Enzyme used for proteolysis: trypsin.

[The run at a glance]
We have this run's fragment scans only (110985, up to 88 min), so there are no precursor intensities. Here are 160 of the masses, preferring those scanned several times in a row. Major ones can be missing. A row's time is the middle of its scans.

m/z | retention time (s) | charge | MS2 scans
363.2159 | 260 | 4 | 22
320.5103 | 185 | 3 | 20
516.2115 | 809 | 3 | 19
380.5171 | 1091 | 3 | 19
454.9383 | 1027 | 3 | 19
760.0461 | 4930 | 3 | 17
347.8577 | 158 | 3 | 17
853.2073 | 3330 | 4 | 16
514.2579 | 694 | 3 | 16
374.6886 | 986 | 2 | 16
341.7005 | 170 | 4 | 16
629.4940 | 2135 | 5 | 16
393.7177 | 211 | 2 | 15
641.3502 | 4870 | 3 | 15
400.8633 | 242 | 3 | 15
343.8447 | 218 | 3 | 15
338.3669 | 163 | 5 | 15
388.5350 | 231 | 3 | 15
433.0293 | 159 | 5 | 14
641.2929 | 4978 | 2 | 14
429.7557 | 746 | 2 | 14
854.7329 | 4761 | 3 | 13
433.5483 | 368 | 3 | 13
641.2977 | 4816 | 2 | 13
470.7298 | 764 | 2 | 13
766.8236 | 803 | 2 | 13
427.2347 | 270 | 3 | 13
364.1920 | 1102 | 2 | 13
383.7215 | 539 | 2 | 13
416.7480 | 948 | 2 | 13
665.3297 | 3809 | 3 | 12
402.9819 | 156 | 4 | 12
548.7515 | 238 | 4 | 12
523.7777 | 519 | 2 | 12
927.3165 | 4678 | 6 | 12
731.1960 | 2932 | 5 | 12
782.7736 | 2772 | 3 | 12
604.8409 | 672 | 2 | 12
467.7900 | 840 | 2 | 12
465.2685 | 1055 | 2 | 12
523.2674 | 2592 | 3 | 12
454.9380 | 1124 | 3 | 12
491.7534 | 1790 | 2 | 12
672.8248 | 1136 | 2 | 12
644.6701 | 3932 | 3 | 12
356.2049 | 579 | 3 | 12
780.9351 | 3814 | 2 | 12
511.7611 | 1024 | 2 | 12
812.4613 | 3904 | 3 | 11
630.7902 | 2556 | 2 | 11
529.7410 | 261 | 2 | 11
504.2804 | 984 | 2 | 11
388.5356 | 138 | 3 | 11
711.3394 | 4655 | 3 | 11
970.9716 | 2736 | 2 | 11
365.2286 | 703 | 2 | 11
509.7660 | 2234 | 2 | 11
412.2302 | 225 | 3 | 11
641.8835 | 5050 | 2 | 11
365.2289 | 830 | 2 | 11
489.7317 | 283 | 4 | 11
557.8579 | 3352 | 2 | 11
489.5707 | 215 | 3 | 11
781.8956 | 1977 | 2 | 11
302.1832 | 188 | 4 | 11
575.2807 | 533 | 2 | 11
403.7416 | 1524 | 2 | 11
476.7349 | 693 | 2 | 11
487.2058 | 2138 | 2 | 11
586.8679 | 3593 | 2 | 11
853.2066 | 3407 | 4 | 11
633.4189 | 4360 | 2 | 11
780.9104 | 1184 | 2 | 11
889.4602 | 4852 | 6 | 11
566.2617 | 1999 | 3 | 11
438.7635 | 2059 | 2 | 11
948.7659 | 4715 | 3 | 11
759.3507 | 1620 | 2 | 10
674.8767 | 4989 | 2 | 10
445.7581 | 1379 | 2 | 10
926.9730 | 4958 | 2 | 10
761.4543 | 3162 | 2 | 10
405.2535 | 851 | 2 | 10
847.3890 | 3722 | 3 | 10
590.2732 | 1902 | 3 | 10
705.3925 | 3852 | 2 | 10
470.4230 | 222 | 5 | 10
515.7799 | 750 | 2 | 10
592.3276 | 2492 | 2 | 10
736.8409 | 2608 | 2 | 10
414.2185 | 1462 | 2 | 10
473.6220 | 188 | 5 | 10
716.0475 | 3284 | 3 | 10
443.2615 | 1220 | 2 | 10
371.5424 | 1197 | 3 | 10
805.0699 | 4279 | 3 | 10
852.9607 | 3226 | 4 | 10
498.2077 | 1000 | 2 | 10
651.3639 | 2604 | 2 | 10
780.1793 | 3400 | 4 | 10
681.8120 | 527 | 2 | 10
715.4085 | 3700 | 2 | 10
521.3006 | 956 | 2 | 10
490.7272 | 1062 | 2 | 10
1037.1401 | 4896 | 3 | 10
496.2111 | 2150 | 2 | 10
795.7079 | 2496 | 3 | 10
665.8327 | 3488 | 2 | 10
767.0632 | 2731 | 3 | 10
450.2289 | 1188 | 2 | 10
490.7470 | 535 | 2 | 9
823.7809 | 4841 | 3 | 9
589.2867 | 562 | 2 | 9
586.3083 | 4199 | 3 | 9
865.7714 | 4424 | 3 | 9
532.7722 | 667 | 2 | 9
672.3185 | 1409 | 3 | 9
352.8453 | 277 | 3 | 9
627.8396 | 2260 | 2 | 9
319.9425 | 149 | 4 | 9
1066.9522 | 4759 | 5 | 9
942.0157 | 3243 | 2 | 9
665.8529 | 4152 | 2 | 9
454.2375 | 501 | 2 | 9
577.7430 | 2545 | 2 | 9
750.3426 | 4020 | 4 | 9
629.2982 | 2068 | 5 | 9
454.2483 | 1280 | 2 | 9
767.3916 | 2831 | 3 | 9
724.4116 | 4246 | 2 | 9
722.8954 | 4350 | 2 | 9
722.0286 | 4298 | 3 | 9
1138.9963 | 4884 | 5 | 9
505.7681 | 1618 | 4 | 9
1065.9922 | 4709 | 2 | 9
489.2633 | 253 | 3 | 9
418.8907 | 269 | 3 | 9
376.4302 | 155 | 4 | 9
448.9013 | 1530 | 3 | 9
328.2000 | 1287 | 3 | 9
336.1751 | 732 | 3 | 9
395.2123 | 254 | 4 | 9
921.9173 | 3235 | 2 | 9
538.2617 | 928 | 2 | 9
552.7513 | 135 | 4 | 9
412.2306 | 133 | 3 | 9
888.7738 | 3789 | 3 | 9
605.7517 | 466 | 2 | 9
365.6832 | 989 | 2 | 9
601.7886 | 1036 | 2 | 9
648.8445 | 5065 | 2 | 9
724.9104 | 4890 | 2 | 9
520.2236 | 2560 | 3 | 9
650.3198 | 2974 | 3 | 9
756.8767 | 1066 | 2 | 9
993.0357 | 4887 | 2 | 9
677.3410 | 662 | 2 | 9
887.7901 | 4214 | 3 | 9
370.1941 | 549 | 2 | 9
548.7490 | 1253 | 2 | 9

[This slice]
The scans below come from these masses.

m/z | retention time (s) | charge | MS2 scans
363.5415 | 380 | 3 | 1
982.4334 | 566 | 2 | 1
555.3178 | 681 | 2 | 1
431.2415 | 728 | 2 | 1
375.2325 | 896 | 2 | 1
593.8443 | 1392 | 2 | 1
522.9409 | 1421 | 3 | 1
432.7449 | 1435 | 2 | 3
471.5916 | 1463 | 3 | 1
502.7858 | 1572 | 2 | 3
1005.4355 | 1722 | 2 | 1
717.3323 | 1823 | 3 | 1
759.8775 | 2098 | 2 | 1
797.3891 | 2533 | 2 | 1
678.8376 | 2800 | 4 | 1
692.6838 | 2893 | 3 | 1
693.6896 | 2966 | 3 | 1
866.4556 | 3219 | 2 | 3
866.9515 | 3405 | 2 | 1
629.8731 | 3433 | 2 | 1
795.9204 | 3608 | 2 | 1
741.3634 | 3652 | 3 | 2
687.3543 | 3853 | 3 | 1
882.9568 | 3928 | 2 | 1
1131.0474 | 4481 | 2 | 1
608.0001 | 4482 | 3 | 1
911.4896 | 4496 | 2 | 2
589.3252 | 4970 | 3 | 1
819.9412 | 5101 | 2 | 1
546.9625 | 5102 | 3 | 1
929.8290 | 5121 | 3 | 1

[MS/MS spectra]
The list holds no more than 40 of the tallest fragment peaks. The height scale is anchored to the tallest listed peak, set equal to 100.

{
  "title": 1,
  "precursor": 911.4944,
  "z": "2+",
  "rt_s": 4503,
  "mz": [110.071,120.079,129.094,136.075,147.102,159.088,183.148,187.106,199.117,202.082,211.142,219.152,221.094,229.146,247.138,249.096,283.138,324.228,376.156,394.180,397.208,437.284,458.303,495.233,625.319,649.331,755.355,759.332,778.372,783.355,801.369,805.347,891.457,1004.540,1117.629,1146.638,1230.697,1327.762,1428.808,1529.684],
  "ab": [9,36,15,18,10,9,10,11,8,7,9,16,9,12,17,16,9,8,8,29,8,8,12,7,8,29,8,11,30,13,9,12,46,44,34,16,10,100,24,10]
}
Ranking:
* FVM(ox)TPILILEGSFGGPK: secure, 99%
Fragment assignments: Imm-F = 120.079, a2 = 219.152, int PIL = 324.228, b3 = 394.180, b4 = 495.233, y7 = 649.331, y8 = 778.372, y9 = 891.457, y10 = 1004.540, y11 = 1117.629, y13 = 1327.762, y14 = 1428.808

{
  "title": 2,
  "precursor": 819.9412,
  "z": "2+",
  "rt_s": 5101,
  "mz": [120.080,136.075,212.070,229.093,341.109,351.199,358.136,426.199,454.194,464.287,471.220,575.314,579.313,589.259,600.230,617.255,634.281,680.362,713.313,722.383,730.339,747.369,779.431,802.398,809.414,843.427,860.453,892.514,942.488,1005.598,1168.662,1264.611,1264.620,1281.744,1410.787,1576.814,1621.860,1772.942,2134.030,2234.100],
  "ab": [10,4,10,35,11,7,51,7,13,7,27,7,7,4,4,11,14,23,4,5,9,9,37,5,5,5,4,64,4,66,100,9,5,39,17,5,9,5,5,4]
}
Ranking:
* NNELYILVTDLGFK: secure, 99%
Fragment assignments: Imm-F = 120.080, Imm-Y = 136.075, b2 = 229.093, b3-NH3 = 341.109, y3 = 351.199, b3 = 358.136, b4-NH3 = 454.194, y4 = 464.287, b4 = 471.220, y5 = 579.313, b5-NH3 = 617.255, b5 = 634.281, y6 = 680.362, b6-NH3 = 730.339, b6 = 747.369, y7 = 779.431, b7-NH3 = 843.427, b7 = 860.453, y8 = 892.514, b8-NH3 = 942.488, y9 = 1005.598, y10 = 1168.662, y11 = 1281.744, y12 = 1410.787

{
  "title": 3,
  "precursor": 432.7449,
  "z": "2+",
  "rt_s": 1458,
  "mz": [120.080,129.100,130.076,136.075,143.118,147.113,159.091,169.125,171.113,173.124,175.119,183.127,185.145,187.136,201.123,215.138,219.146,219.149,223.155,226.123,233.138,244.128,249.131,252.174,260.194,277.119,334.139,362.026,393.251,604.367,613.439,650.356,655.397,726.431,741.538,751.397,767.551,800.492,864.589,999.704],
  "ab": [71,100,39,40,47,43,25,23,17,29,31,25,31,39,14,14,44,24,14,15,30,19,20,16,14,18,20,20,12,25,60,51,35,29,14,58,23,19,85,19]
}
Ranking:
* LTFDQLK: outside chance, 25%
* ITFENLK: outside chance, 20%
* LTFEINK: outside chance, 15%
Fragment assignments (first sequence): Imm-F = 120.080, y1 = 147.113, b2 = 215.138, y2 = 260.194, y5 = 650.356, y6 = 751.397

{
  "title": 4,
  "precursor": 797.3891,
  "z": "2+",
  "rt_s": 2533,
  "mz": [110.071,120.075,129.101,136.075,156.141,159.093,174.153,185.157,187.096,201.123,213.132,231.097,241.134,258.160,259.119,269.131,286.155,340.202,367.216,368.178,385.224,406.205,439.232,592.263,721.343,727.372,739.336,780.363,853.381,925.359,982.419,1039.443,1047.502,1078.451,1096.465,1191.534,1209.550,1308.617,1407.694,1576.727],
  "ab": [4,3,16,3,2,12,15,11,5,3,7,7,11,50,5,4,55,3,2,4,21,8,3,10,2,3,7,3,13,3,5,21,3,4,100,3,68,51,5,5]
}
Ranking:
* WVVIGGENFGEGSSR: secure, 99%
Fragment assignments: Imm-W = 159.093, a2 = 258.160, b2 = 286.155, b3-H2O = 367.216, b3 = 385.224, y4 = 406.205, y6 = 592.263, y7 = 739.336, y8 = 853.381, y9 = 982.419, y10 = 1039.443, y11-H2O = 1078.451, y11 = 1096.465, y12-H2O = 1191.534, y12 = 1209.550, y13 = 1308.617, y14 = 1407.694

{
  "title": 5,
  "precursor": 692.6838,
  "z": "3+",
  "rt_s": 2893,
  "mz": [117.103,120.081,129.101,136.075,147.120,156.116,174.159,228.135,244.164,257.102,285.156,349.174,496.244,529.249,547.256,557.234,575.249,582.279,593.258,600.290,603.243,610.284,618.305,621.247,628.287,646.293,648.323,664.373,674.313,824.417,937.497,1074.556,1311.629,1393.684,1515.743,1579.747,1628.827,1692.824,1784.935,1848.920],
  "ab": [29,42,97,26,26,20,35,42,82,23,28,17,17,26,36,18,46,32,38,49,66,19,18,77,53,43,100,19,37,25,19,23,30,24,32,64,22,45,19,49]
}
Ranking:
* VQGVIGEAM(ox)THINTLFSDK: secure, 99%
Fragment assignments: Imm-F = 120.081, b2 = 228.135, b3 = 285.156, y3 = 349.174, y4 = 496.244, b12-NH3 2+ = 618.305, y7 = 824.417, y8 = 937.497, y9 = 1074.556, y12 = 1393.684, y14-CH4SO = 1515.743, y14 = 1579.747, y15-CH4SO = 1628.827, y15 = 1692.824, y17 = 1848.920

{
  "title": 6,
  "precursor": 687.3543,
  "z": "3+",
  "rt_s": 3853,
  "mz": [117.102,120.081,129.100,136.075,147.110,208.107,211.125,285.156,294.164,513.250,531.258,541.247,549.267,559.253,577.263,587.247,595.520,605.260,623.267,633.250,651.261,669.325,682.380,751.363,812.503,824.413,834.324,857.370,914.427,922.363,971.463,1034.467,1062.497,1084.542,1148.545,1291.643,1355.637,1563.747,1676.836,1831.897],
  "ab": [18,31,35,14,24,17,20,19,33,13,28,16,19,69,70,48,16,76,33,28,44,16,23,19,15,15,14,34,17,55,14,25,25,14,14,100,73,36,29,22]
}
Relative to scan 5, this peptide measures about 15.99 Da lighter. Shared peaks include that scan's b3 and y7. Moved by the same mass: scan 5's y14 to 1563.747, y15 to 1676.836.
Ranking:
* VQGVIGEAMTHINTLFSDK: probable, 90%
Fragment assignments: Imm-F = 120.081, y1 = 147.110, b3 = 285.156, y7 = 824.413, y14 = 1563.747, y15 = 1676.836

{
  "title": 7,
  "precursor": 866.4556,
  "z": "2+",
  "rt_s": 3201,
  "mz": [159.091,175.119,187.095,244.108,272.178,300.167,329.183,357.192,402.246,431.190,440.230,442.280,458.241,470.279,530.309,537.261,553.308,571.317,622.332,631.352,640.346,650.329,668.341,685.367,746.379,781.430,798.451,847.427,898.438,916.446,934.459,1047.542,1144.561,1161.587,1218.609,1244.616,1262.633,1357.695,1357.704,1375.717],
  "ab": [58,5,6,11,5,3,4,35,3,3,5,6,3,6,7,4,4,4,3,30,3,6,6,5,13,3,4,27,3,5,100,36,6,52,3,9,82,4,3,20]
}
Ranking:
* LGWLTNLSTDTGANLR: secure, 99%
Fragment assignments: Imm-W = 159.091, y1 = 175.119, int GW = 244.108, int LTN = 329.183, b3 = 357.192, y3 = 402.246, a4 = 442.280, int GWLT = 458.241, b4 = 470.279, y5 = 530.309, b5-H2O = 553.308, y6 = 631.352, b6-NH3 = 668.341, b6 = 685.367, y7 = 746.379, b7-NH3 = 781.430, b7 = 798.451, y8 = 847.427, y9-H2O = 916.446, y9 = 934.459, y10 = 1047.542, y11-NH3 = 1144.561, y11 = 1161.587, y12-H2O = 1244.616, y12 = 1262.633, y13-H2O = 1357.704, y13 = 1375.717

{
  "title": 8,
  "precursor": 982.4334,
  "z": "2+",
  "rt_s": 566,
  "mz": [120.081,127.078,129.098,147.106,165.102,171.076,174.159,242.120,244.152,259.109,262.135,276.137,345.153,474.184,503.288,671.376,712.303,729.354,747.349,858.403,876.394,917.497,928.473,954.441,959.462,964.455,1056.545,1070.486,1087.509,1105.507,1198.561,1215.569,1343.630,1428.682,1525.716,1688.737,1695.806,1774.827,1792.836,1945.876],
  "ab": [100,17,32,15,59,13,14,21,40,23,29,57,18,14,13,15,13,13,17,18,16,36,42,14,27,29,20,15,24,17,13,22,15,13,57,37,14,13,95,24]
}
Ranking:
* FQSEEQQQTED(-h2o)ELQDK: outside chance, 35%
* FQSEEQQQT(-h2o)EDELQDK: outside chance, 35%
* FQSEEQQQTEDE(-h2o)LQDK: outside chance, 10%
* FQSEEQQQTE(-h2o)DELQDK: outside chance, 5%
Fragment assignments (first sequence): Imm-F = 120.081, b2-NH3 = 259.109, b2 = 276.137, b3-H2O = 345.153, y4 = 503.288, y6 = 729.354, y7 = 858.403, y8 = 959.462, y9-NH3 = 1070.486, y9 = 1087.509, y10-NH3 = 1198.561, y10 = 1215.569, y11 = 1343.630, y14 = 1688.737

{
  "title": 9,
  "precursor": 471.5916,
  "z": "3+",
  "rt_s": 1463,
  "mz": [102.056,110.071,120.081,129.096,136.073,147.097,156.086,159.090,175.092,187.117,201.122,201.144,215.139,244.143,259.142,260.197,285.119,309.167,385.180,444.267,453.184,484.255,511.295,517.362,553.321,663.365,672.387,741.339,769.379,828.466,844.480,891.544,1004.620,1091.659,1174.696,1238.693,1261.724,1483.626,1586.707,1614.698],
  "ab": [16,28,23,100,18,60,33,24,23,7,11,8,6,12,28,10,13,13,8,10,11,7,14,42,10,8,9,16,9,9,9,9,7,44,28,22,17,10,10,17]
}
Ranking:
* SSM(ox)SLVRQFTLK: secure, 99%
Fragment assignments: Imm-F = 120.081, y2 = 260.197, y11 2+ = 663.365, y7 = 891.544, y8 = 1004.620, y9 = 1091.659, y10-CH4SO = 1174.696, y10 = 1238.693, y11-CH4SO = 1261.724

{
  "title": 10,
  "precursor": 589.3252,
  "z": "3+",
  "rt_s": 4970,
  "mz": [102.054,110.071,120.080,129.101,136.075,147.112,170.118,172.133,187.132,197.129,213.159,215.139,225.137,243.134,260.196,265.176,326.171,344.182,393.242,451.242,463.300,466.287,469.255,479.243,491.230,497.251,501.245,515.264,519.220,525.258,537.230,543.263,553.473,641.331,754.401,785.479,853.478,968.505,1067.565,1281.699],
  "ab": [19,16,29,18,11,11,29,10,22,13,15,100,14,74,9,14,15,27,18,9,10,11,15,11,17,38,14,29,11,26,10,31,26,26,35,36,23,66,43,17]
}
Ranking:
* LELETLVDVIDHELK: secure, 99%
Fragment assignments: Imm-E = 102.054, Imm-H = 110.071, y1-H2O = 129.101, y1 = 147.112, int LV = 213.159, a2 = 215.139, b2 = 243.134, y2 = 260.196, int LET-H2O = 326.171, int LET = 344.182, y5 = 641.331, y6 = 754.401, y7 = 853.478, y8 = 968.505, y9 = 1067.565, y11 = 1281.699

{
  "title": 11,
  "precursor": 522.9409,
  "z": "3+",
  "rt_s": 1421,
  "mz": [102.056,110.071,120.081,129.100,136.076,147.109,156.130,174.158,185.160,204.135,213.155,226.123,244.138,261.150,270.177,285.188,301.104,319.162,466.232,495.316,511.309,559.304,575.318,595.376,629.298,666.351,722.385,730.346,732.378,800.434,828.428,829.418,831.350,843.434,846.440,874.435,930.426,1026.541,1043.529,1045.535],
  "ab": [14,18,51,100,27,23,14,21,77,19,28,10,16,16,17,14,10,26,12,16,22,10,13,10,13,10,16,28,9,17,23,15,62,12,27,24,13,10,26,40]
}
Ranking:
* KPIM(ox)DEIFNTVNK via the M+2 peak: favoured, 65%
* KP(ox)IMDEIFNTVNK via the M+2 peak: outside chance, 15%
Fragment assignments (first sequence): Imm-E = 102.056, Imm-F = 120.081, y5 = 575.318, y6 = 722.385, b6 = 730.346, b7 = 843.434

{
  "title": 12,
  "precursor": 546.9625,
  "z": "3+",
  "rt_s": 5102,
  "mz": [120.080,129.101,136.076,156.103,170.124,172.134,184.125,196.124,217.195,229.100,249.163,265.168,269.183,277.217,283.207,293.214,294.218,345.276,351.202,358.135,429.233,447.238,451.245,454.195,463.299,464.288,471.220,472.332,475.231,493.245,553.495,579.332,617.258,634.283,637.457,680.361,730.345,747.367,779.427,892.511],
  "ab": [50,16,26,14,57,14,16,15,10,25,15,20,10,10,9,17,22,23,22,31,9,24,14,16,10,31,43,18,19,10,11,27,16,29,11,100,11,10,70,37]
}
Same neutral mass as scan 2, in a different charge state and at about the same time. The peaks in common include scan 2's b4, b5, b6, y3, y4, y6, y7 and y8.
Ranking:
* NNELYILVTDLGFK: secure, 99%
Fragment assignments: Imm-F = 120.080, y1-H2O = 129.101, Imm-Y = 136.076, y3 = 351.202, b3 = 358.135, int LVTD = 429.233, b4-NH3 = 454.195, y4 = 464.288, b4 = 471.220, b5-NH3 = 617.258, b5 = 634.283, y6 = 680.361, b6-NH3 = 730.345, b6 = 747.367, y7 = 779.427, y8 = 892.511

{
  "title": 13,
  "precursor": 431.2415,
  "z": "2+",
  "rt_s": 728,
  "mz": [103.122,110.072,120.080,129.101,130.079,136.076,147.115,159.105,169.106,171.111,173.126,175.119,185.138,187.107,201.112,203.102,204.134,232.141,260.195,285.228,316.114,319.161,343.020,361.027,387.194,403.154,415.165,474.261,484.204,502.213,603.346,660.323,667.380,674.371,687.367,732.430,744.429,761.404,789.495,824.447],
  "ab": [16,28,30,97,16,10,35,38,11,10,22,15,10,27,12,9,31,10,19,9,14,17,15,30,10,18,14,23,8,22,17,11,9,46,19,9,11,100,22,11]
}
Ranking:
* VSAEDVIK via the M+1 peak: secure, 99%
Fragment assignments: y1-H2O = 129.101, y1 = 147.115, b2 = 187.107, y2 = 260.195, int AED = 316.114, b4 = 387.194, b5-H2O = 484.204, b5 = 502.213, y5 = 603.346, y6 = 674.371, y7 = 761.404

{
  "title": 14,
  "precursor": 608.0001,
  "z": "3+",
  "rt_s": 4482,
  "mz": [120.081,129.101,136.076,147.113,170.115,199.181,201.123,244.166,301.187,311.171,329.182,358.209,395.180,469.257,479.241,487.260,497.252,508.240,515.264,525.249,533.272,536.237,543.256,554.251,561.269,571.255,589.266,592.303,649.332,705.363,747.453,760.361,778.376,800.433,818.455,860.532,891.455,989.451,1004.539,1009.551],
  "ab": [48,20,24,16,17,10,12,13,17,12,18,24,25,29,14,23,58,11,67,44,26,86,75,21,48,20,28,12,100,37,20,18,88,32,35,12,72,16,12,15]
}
The same neutral mass as scan 1, in a different charge state and at about the same time. Shared peaks include scan 1's y7, y8, y9 and y10.
Ranking:
* FVM(ox)TPILILEGSFGGPK: secure, 99%
Fragment assignments: Imm-F = 120.081, y1-H2O = 129.101, y1 = 147.113, y2 = 244.166, y3 = 301.187, y4 = 358.209, y6 = 592.303, y7 = 649.332, b6 = 705.363, y8-H2O = 760.361, y8 = 778.376, b7-H2O = 800.433, b7 = 818.455, y9 = 891.455, y10 = 1004.539

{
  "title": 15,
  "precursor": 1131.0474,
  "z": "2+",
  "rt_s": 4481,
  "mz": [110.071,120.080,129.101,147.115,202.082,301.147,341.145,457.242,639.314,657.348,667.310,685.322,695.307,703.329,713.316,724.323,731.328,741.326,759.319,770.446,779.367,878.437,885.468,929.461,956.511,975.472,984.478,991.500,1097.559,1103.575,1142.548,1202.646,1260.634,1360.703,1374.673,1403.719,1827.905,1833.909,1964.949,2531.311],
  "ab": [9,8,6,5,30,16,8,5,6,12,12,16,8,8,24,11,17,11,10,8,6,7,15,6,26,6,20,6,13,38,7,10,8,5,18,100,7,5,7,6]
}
Ranking:
* TAGGFPDQINYIFLGDYVDR: probable, 90%
Fragment assignments: Imm-F = 120.080, y5 = 667.310, y6 = 724.323, y8 = 984.478, y9 = 1097.559, y10 = 1260.634, y11 = 1374.673, y15 = 1827.905

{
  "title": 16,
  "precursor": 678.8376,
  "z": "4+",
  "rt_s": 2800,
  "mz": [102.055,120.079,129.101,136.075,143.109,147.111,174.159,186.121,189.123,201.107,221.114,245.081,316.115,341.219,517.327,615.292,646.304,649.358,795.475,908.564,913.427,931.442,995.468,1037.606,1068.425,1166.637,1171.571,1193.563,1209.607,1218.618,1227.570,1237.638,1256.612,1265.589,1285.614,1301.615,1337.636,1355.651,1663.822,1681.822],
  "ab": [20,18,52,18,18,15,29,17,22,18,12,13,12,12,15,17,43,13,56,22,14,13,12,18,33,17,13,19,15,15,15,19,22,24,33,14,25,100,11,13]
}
Ranking:
* TFM(ox)HIPSTVEADEAEEIGVEHLLK via the M+1 peak: probable, 90%
Fragment assignments: Imm-E = 102.055, Imm-F = 120.079, y1 = 147.111, int EAD = 316.115, b5 = 646.304, y7 = 795.475, y8 = 908.564, b8-H2O = 913.427, b8 = 931.442, y9 = 1037.606, y10 = 1166.637, y15-H2O = 1663.822, y15 = 1681.822

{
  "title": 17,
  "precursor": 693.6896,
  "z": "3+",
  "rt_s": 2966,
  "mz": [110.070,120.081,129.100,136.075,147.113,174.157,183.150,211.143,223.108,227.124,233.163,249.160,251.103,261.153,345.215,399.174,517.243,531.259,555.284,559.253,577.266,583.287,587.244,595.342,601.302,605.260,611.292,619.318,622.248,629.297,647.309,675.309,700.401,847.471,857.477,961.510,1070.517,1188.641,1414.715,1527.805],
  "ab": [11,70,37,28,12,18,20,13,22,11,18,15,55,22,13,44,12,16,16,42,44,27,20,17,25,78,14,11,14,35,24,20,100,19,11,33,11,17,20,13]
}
Ranking:
* YINEGNTVGAVNFPEVSLR: probable, 90%
Fragment assignments: Imm-F = 120.081, Imm-Y = 136.075, a2 = 249.160, b5-H2O = 559.253, b5 = 577.266, y6 = 700.401, y7 = 847.471, y8 = 961.510, y11 = 1188.641

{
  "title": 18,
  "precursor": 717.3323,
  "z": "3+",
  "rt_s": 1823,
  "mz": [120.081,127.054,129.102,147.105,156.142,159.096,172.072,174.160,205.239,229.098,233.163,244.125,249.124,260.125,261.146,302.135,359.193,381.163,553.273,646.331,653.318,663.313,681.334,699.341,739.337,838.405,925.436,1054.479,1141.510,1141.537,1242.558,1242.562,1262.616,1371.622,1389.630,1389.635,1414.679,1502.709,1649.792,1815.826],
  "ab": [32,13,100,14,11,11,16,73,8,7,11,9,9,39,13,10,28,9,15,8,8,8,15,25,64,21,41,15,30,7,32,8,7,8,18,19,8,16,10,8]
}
Ranking:
* GNNNTFLFTSESVGEGHPDK: secure, 99%
Fragment assignments: Imm-F = 120.081, y1-H2O = 129.102, b2 = 172.072, int TF = 249.124, y3 = 359.193, y5 = 553.273, y7 = 739.337, y8 = 838.405, y9 = 925.436, y10 = 1054.479, y11 = 1141.510, y12 = 1242.558, y13-H2O = 1371.622, y13 = 1389.630, y14 = 1502.709, y15 = 1649.792

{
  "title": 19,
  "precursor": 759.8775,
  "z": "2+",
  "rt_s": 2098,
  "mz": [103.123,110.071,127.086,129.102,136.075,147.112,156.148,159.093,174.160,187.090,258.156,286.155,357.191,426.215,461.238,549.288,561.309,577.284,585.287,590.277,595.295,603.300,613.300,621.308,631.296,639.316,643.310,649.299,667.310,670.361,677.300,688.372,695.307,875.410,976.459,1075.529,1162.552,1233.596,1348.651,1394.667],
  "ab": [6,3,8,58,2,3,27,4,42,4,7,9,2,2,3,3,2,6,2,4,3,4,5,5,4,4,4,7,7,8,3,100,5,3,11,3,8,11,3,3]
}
Ranking:
* VWASVTDAVEGEAGK: secure, 99%
Fragment assignments: y1-H2O = 129.102, y1 = 147.112, Imm-W = 159.093, b2 = 286.155, b3 = 357.191, b4-H2O = 426.215, y5 = 461.238, y6 = 590.277, y9 = 875.410, y10 = 976.459, y11 = 1075.529, y12 = 1162.552, y13 = 1233.596

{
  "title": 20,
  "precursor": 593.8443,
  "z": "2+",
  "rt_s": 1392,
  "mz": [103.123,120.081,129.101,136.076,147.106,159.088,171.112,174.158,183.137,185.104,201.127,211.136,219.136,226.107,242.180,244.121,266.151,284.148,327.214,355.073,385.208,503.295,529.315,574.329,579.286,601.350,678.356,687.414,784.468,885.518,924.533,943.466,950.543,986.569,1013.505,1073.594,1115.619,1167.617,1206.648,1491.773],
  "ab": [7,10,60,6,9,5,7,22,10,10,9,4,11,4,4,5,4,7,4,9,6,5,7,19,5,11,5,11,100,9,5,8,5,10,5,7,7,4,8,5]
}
Ranking:
* LSTTPIAINTR: secure, 99%
Fragment assignments: b2 = 201.127, b4-H2O = 385.208, y4 = 503.295, y5 = 574.329, y6 = 687.414, y7 = 784.468, y8 = 885.518, y9 = 986.569, y10 = 1073.594

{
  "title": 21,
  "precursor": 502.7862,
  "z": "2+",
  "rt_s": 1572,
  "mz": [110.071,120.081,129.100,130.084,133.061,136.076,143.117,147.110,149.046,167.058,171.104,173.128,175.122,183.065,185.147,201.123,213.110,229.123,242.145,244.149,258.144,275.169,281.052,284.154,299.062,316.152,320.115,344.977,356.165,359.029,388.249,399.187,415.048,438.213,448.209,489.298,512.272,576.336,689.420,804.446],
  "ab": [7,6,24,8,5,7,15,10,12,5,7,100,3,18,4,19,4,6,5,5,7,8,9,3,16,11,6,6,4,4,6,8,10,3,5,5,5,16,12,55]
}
Ranking:
* SIDLSTLQK: secure, 99%
Fragment assignments: y1-NH3 = 130.084, y1 = 147.110, a2 = 173.128, b2 = 201.123, y2-NH3 = 258.144, y2 = 275.169, b3 = 316.152, y3 = 388.249, y4 = 489.298, y5 = 576.336, y6 = 689.420, y7 = 804.446

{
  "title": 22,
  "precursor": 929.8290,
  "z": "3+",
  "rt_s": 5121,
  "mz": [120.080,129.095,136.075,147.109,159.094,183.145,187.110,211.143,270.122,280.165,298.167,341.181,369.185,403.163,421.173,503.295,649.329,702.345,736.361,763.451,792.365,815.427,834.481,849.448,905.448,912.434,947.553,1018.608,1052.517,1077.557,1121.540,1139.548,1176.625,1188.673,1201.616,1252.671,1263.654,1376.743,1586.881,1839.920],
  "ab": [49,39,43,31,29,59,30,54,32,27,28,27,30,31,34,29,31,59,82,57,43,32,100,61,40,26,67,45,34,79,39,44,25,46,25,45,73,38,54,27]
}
Ranking:
* EYQLSVLPDGVPILSVEVLSTSGWAK: probable, 90%
Fragment assignments: Imm-Y = 136.075, Imm-W = 159.094, int SV = 187.110, int LP = 211.143, b3-H2O = 403.163, b3 = 421.173, y6 = 649.329, b6-H2O = 702.345, y7 = 736.361, b7-H2O = 815.427, y16-H2O 2+ = 834.481, y8 = 849.448, y10 = 1077.557, y11 = 1176.625, b11 = 1201.616, y12 = 1263.654, y13 = 1376.743, y15 = 1586.881

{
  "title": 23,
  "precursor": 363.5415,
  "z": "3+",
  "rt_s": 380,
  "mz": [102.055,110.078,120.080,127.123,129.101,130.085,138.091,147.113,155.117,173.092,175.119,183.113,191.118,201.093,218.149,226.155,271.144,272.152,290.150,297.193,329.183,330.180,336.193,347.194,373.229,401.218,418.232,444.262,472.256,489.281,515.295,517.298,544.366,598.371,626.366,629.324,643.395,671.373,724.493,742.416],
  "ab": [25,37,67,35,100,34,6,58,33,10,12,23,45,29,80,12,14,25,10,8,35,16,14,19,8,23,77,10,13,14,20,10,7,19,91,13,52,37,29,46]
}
Ranking:
* KAFAAT(-h2o)VAEAK: probable, 90%
Fragment assignments: Imm-E = 102.055, Imm-F = 120.080, y1-H2O = 129.101, y1-NH3 = 130.085, y1 = 147.113, b2-NH3 = 183.113, y2 = 218.149, int AFA = 290.150, y3-H2O = 329.183, b3-NH3 = 330.180, b7 2+ = 336.193, y3 = 347.194, b4-NH3 = 401.218, y4 = 418.232, b5-NH3 = 472.256, b5 = 489.281, y5 = 517.298, y7 = 671.373, b8 = 742.416

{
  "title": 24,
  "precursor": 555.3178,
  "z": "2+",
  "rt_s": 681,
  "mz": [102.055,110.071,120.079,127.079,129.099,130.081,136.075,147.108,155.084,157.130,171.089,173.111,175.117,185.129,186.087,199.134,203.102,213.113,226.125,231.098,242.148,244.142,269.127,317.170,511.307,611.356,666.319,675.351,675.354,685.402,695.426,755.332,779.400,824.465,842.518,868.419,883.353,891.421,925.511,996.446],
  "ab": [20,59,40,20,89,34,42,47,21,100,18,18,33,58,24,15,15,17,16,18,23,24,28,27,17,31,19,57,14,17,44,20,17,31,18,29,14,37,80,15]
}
Ranking:
* AITEAINHIK: probable, 90%
Fragment assignments: Imm-E = 102.055, Imm-H = 110.071, b2 = 185.129, y4 = 511.307, y6 = 695.426, y7 = 824.465, y8 = 925.511

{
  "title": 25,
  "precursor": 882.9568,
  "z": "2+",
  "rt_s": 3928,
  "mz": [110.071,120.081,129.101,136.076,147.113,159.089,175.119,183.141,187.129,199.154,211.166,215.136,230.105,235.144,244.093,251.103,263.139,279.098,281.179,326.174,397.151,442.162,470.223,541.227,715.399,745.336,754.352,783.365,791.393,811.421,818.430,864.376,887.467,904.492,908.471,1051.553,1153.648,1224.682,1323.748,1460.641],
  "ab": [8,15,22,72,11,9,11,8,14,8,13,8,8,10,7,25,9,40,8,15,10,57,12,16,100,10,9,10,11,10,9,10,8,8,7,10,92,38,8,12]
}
Ranking:
* DYYVAPDLLPGLSDVK: probable, 90%
Fragment assignments: y1-H2O = 129.101, Imm-Y = 136.076, y1 = 147.113, int YV-CO = 235.144, a2 = 251.103, int YV = 263.139, b2 = 279.098, int PDL = 326.174, b3 = 442.162, int PGLSD = 470.223, b4 = 541.227, y7 = 715.399, y11 = 1153.648, y12 = 1224.682, y13 = 1323.748

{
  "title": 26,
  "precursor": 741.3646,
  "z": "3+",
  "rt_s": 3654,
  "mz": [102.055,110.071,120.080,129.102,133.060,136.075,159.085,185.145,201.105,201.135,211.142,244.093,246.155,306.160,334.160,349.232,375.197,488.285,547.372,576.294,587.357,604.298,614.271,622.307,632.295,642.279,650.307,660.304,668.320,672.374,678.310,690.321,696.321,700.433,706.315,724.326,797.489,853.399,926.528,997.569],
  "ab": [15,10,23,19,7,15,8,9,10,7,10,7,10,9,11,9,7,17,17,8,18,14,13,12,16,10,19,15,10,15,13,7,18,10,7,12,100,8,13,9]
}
Ranking:
* WFIENYEDQAEPLVIEAR: secure, 99%
Fragment assignments: Imm-E = 102.055, Imm-F = 120.080, Imm-Y = 136.075, int PL = 211.142, int EN = 244.093, y2 = 246.155, a2 = 306.160, b2 = 334.160, y3 = 375.197, y4 = 488.285, y5 = 587.357, b5 = 690.321, y6 = 700.433, y7 = 797.489, b6 = 853.399, y8 = 926.528, y9 = 997.569

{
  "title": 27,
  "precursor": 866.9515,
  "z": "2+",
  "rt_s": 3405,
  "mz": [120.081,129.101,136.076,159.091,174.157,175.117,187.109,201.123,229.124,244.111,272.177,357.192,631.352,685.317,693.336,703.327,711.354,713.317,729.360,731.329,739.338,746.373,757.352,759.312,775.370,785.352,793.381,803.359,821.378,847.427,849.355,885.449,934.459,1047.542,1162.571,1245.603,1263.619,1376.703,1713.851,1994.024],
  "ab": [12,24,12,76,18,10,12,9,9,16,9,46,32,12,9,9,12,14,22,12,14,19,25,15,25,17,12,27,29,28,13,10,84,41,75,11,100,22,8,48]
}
Relative to scan 7, the neutral mass is about 0.99 Da heavier. Recurring here: that scan's b3, y1, y6, y7, y8, y9 and y10. Shifted by that mass: that scan's y11 to 1162.571, y12 to 1263.619, y13 to 1376.703.
Ranking:
* LGWLTN(deam)LSTDTGANLR: secure, 99%
Fragment assignments: Imm-W = 159.091, y1 = 175.117, int LS = 201.123, b3 = 357.192, y6 = 631.352, y7-NH3 = 729.360, y7 = 746.373, y8 = 847.427, y9 = 934.459, y10 = 1047.542, y11 = 1162.571, y12-H2O = 1245.603, y12 = 1263.619, y13 = 1376.703

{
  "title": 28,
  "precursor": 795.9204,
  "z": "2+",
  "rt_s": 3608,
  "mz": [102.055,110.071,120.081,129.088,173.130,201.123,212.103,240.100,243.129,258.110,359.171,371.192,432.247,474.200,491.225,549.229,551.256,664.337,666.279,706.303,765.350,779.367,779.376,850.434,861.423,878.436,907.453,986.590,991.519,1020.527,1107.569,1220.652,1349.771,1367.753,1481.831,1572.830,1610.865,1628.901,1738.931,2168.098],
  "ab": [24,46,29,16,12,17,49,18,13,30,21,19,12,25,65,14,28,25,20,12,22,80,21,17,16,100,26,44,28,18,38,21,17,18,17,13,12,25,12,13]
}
Ranking:
* QEIISIIQEFNEK: probable, 85%
Fragment assignments: Imm-E = 102.055, Imm-F = 120.081, b2-H2O = 240.100, b2 = 258.110, b3 = 371.192, y7 = 907.453, y9 = 1107.569, y10 = 1220.652

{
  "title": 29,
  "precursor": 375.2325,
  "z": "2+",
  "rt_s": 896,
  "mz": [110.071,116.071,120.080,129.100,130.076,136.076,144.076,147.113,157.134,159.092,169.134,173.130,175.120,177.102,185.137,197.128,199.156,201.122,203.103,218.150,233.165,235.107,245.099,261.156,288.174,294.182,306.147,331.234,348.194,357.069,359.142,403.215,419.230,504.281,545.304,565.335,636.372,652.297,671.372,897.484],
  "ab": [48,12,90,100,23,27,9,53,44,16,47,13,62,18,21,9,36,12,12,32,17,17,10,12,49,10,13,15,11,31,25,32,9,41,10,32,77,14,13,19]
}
Ranking:
* IASFIAK: secure, 99%
Fragment assignments: Imm-F = 120.080, y1 = 147.113, a2 = 157.134, y2-NH3 = 201.122, y2 = 218.150, int ASF = 306.147, y3 = 331.234, int SFI = 348.194, b4 = 419.230, y5 = 565.335, y6 = 636.372

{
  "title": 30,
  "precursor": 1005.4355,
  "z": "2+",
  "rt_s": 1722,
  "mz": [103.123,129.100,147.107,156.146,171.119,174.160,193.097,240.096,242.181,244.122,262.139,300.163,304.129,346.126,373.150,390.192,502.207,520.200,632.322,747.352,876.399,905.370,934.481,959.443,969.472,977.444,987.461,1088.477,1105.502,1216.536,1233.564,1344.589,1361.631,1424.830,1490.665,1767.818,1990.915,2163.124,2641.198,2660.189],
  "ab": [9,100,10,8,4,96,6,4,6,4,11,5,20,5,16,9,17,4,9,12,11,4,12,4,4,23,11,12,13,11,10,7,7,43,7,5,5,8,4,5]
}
Ranking:
* (fo)-FQSEEQQQTEDELQDK: probable, 85%
Fragment assignments: y2 = 262.139, b2 = 304.129, int SEE = 346.126, b3-H2O = 373.150, y3 = 390.192, b4 = 520.200, y5 = 632.322, y6 = 747.352, y7 = 876.399, b7 = 905.370, y8-H2O = 959.443, y8 = 977.444, y9-NH3 = 1088.477, y9 = 1105.502, y10-NH3 = 1216.536, y10 = 1233.564, y11-NH3 = 1344.589, y11 = 1361.631, y12 = 1490.665

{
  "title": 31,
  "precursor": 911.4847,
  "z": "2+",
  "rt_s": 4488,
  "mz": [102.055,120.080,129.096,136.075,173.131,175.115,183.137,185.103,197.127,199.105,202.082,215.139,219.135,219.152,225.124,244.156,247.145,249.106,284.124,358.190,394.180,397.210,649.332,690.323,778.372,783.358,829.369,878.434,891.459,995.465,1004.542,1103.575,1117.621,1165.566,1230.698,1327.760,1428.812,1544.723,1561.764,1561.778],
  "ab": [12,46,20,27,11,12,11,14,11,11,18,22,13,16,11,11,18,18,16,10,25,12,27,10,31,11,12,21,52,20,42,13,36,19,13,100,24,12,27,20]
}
The same precursor as scan 1 and at about the same time. The peaks in common include that scan's b3, y7, y8, y9, y10, y11, y13 and y14.
Ranking:
* FVM(ox)TPILILEGSFGGPK: probable, 90%
Fragment assignments: Imm-E = 102.055, Imm-F = 120.080, a2 = 219.152, b2 = 247.145, b3 = 394.180, y7 = 649.332, y8 = 778.372, y9 = 891.459, y10 = 1004.542, y11 = 1117.621, y13 = 1327.760, y14 = 1428.812

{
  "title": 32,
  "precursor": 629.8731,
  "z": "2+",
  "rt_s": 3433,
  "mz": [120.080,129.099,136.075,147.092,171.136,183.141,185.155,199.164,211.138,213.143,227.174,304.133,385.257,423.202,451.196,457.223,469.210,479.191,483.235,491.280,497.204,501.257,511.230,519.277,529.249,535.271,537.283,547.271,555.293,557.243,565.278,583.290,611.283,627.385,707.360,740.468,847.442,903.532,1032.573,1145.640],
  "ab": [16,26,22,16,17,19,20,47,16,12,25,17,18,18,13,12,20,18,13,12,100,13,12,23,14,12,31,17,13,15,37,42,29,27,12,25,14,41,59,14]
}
Ranking:
* ILEYIEIPLR: secure, 99%
Fragment assignments: Imm-Y = 136.075, b2 = 227.174, y3 = 385.257, b4 = 519.277, y5 = 627.385, y6 = 740.468, y7 = 903.532, y8 = 1032.573
Probable second peptide in the scan: M(ox)GVPIYGILAM(ox)TATATDK (3+), giving b3 = 304.133, y5 = 535.271, y7 = 707.360, b8 = 847.442

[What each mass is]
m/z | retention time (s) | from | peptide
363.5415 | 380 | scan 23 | KAFAAT(-h2o)VAEAK
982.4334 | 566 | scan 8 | FQSEEQQQTED(-h2o)ELQDK (site uncertain)
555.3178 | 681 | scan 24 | AITEAINHIK
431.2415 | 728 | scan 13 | VSAEDVIK via the M+1 peak
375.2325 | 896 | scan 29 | IASFIAK
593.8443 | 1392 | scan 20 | LSTTPIAINTR
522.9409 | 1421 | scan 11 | KPIM(ox)DEIFNTVNK via the M+2 peak (uncertain)
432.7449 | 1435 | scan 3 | LTFDQLK (only a guess)
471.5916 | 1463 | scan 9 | SSM(ox)SLVRQFTLK
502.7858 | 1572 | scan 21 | SIDLSTLQK
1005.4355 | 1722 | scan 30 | (fo)-FQSEEQQQTEDELQDK
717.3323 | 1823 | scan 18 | GNNNTFLFTSESVGEGHPDK
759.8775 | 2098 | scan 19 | VWASVTDAVEGEAGK
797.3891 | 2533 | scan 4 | WVVIGGENFGEGSSR
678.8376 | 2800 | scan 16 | TFM(ox)HIPSTVEADEAEEIGVEHLLK via the M+1 peak
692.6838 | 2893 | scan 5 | VQGVIGEAM(ox)THINTLFSDK
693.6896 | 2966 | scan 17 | YINEGNTVGAVNFPEVSLR
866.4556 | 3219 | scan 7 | LGWLTNLSTDTGANLR
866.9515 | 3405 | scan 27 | LGWLTN(deam)LSTDTGANLR
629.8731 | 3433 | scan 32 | ILEYIEIPLR
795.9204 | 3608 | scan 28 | QEIISIIQEFNEK
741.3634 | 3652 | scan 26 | WFIENYEDQAEPLVIEAR
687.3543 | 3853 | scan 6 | VQGVIGEAMTHINTLFSDK
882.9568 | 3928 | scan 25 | DYYVAPDLLPGLSDVK
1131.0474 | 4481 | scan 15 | TAGGFPDQINYIFLGDYVDR
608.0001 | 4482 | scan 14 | FVM(ox)TPILILEGSFGGPK
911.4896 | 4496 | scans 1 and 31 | FVM(ox)TPILILEGSFGGPK
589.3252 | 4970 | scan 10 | LELETLVDVIDHELK
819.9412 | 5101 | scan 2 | NNELYILVTDLGFK
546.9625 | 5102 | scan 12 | NNELYILVTDLGFK
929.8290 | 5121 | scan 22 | EYQLSVLPDGVPILSVEVLSTSGWAK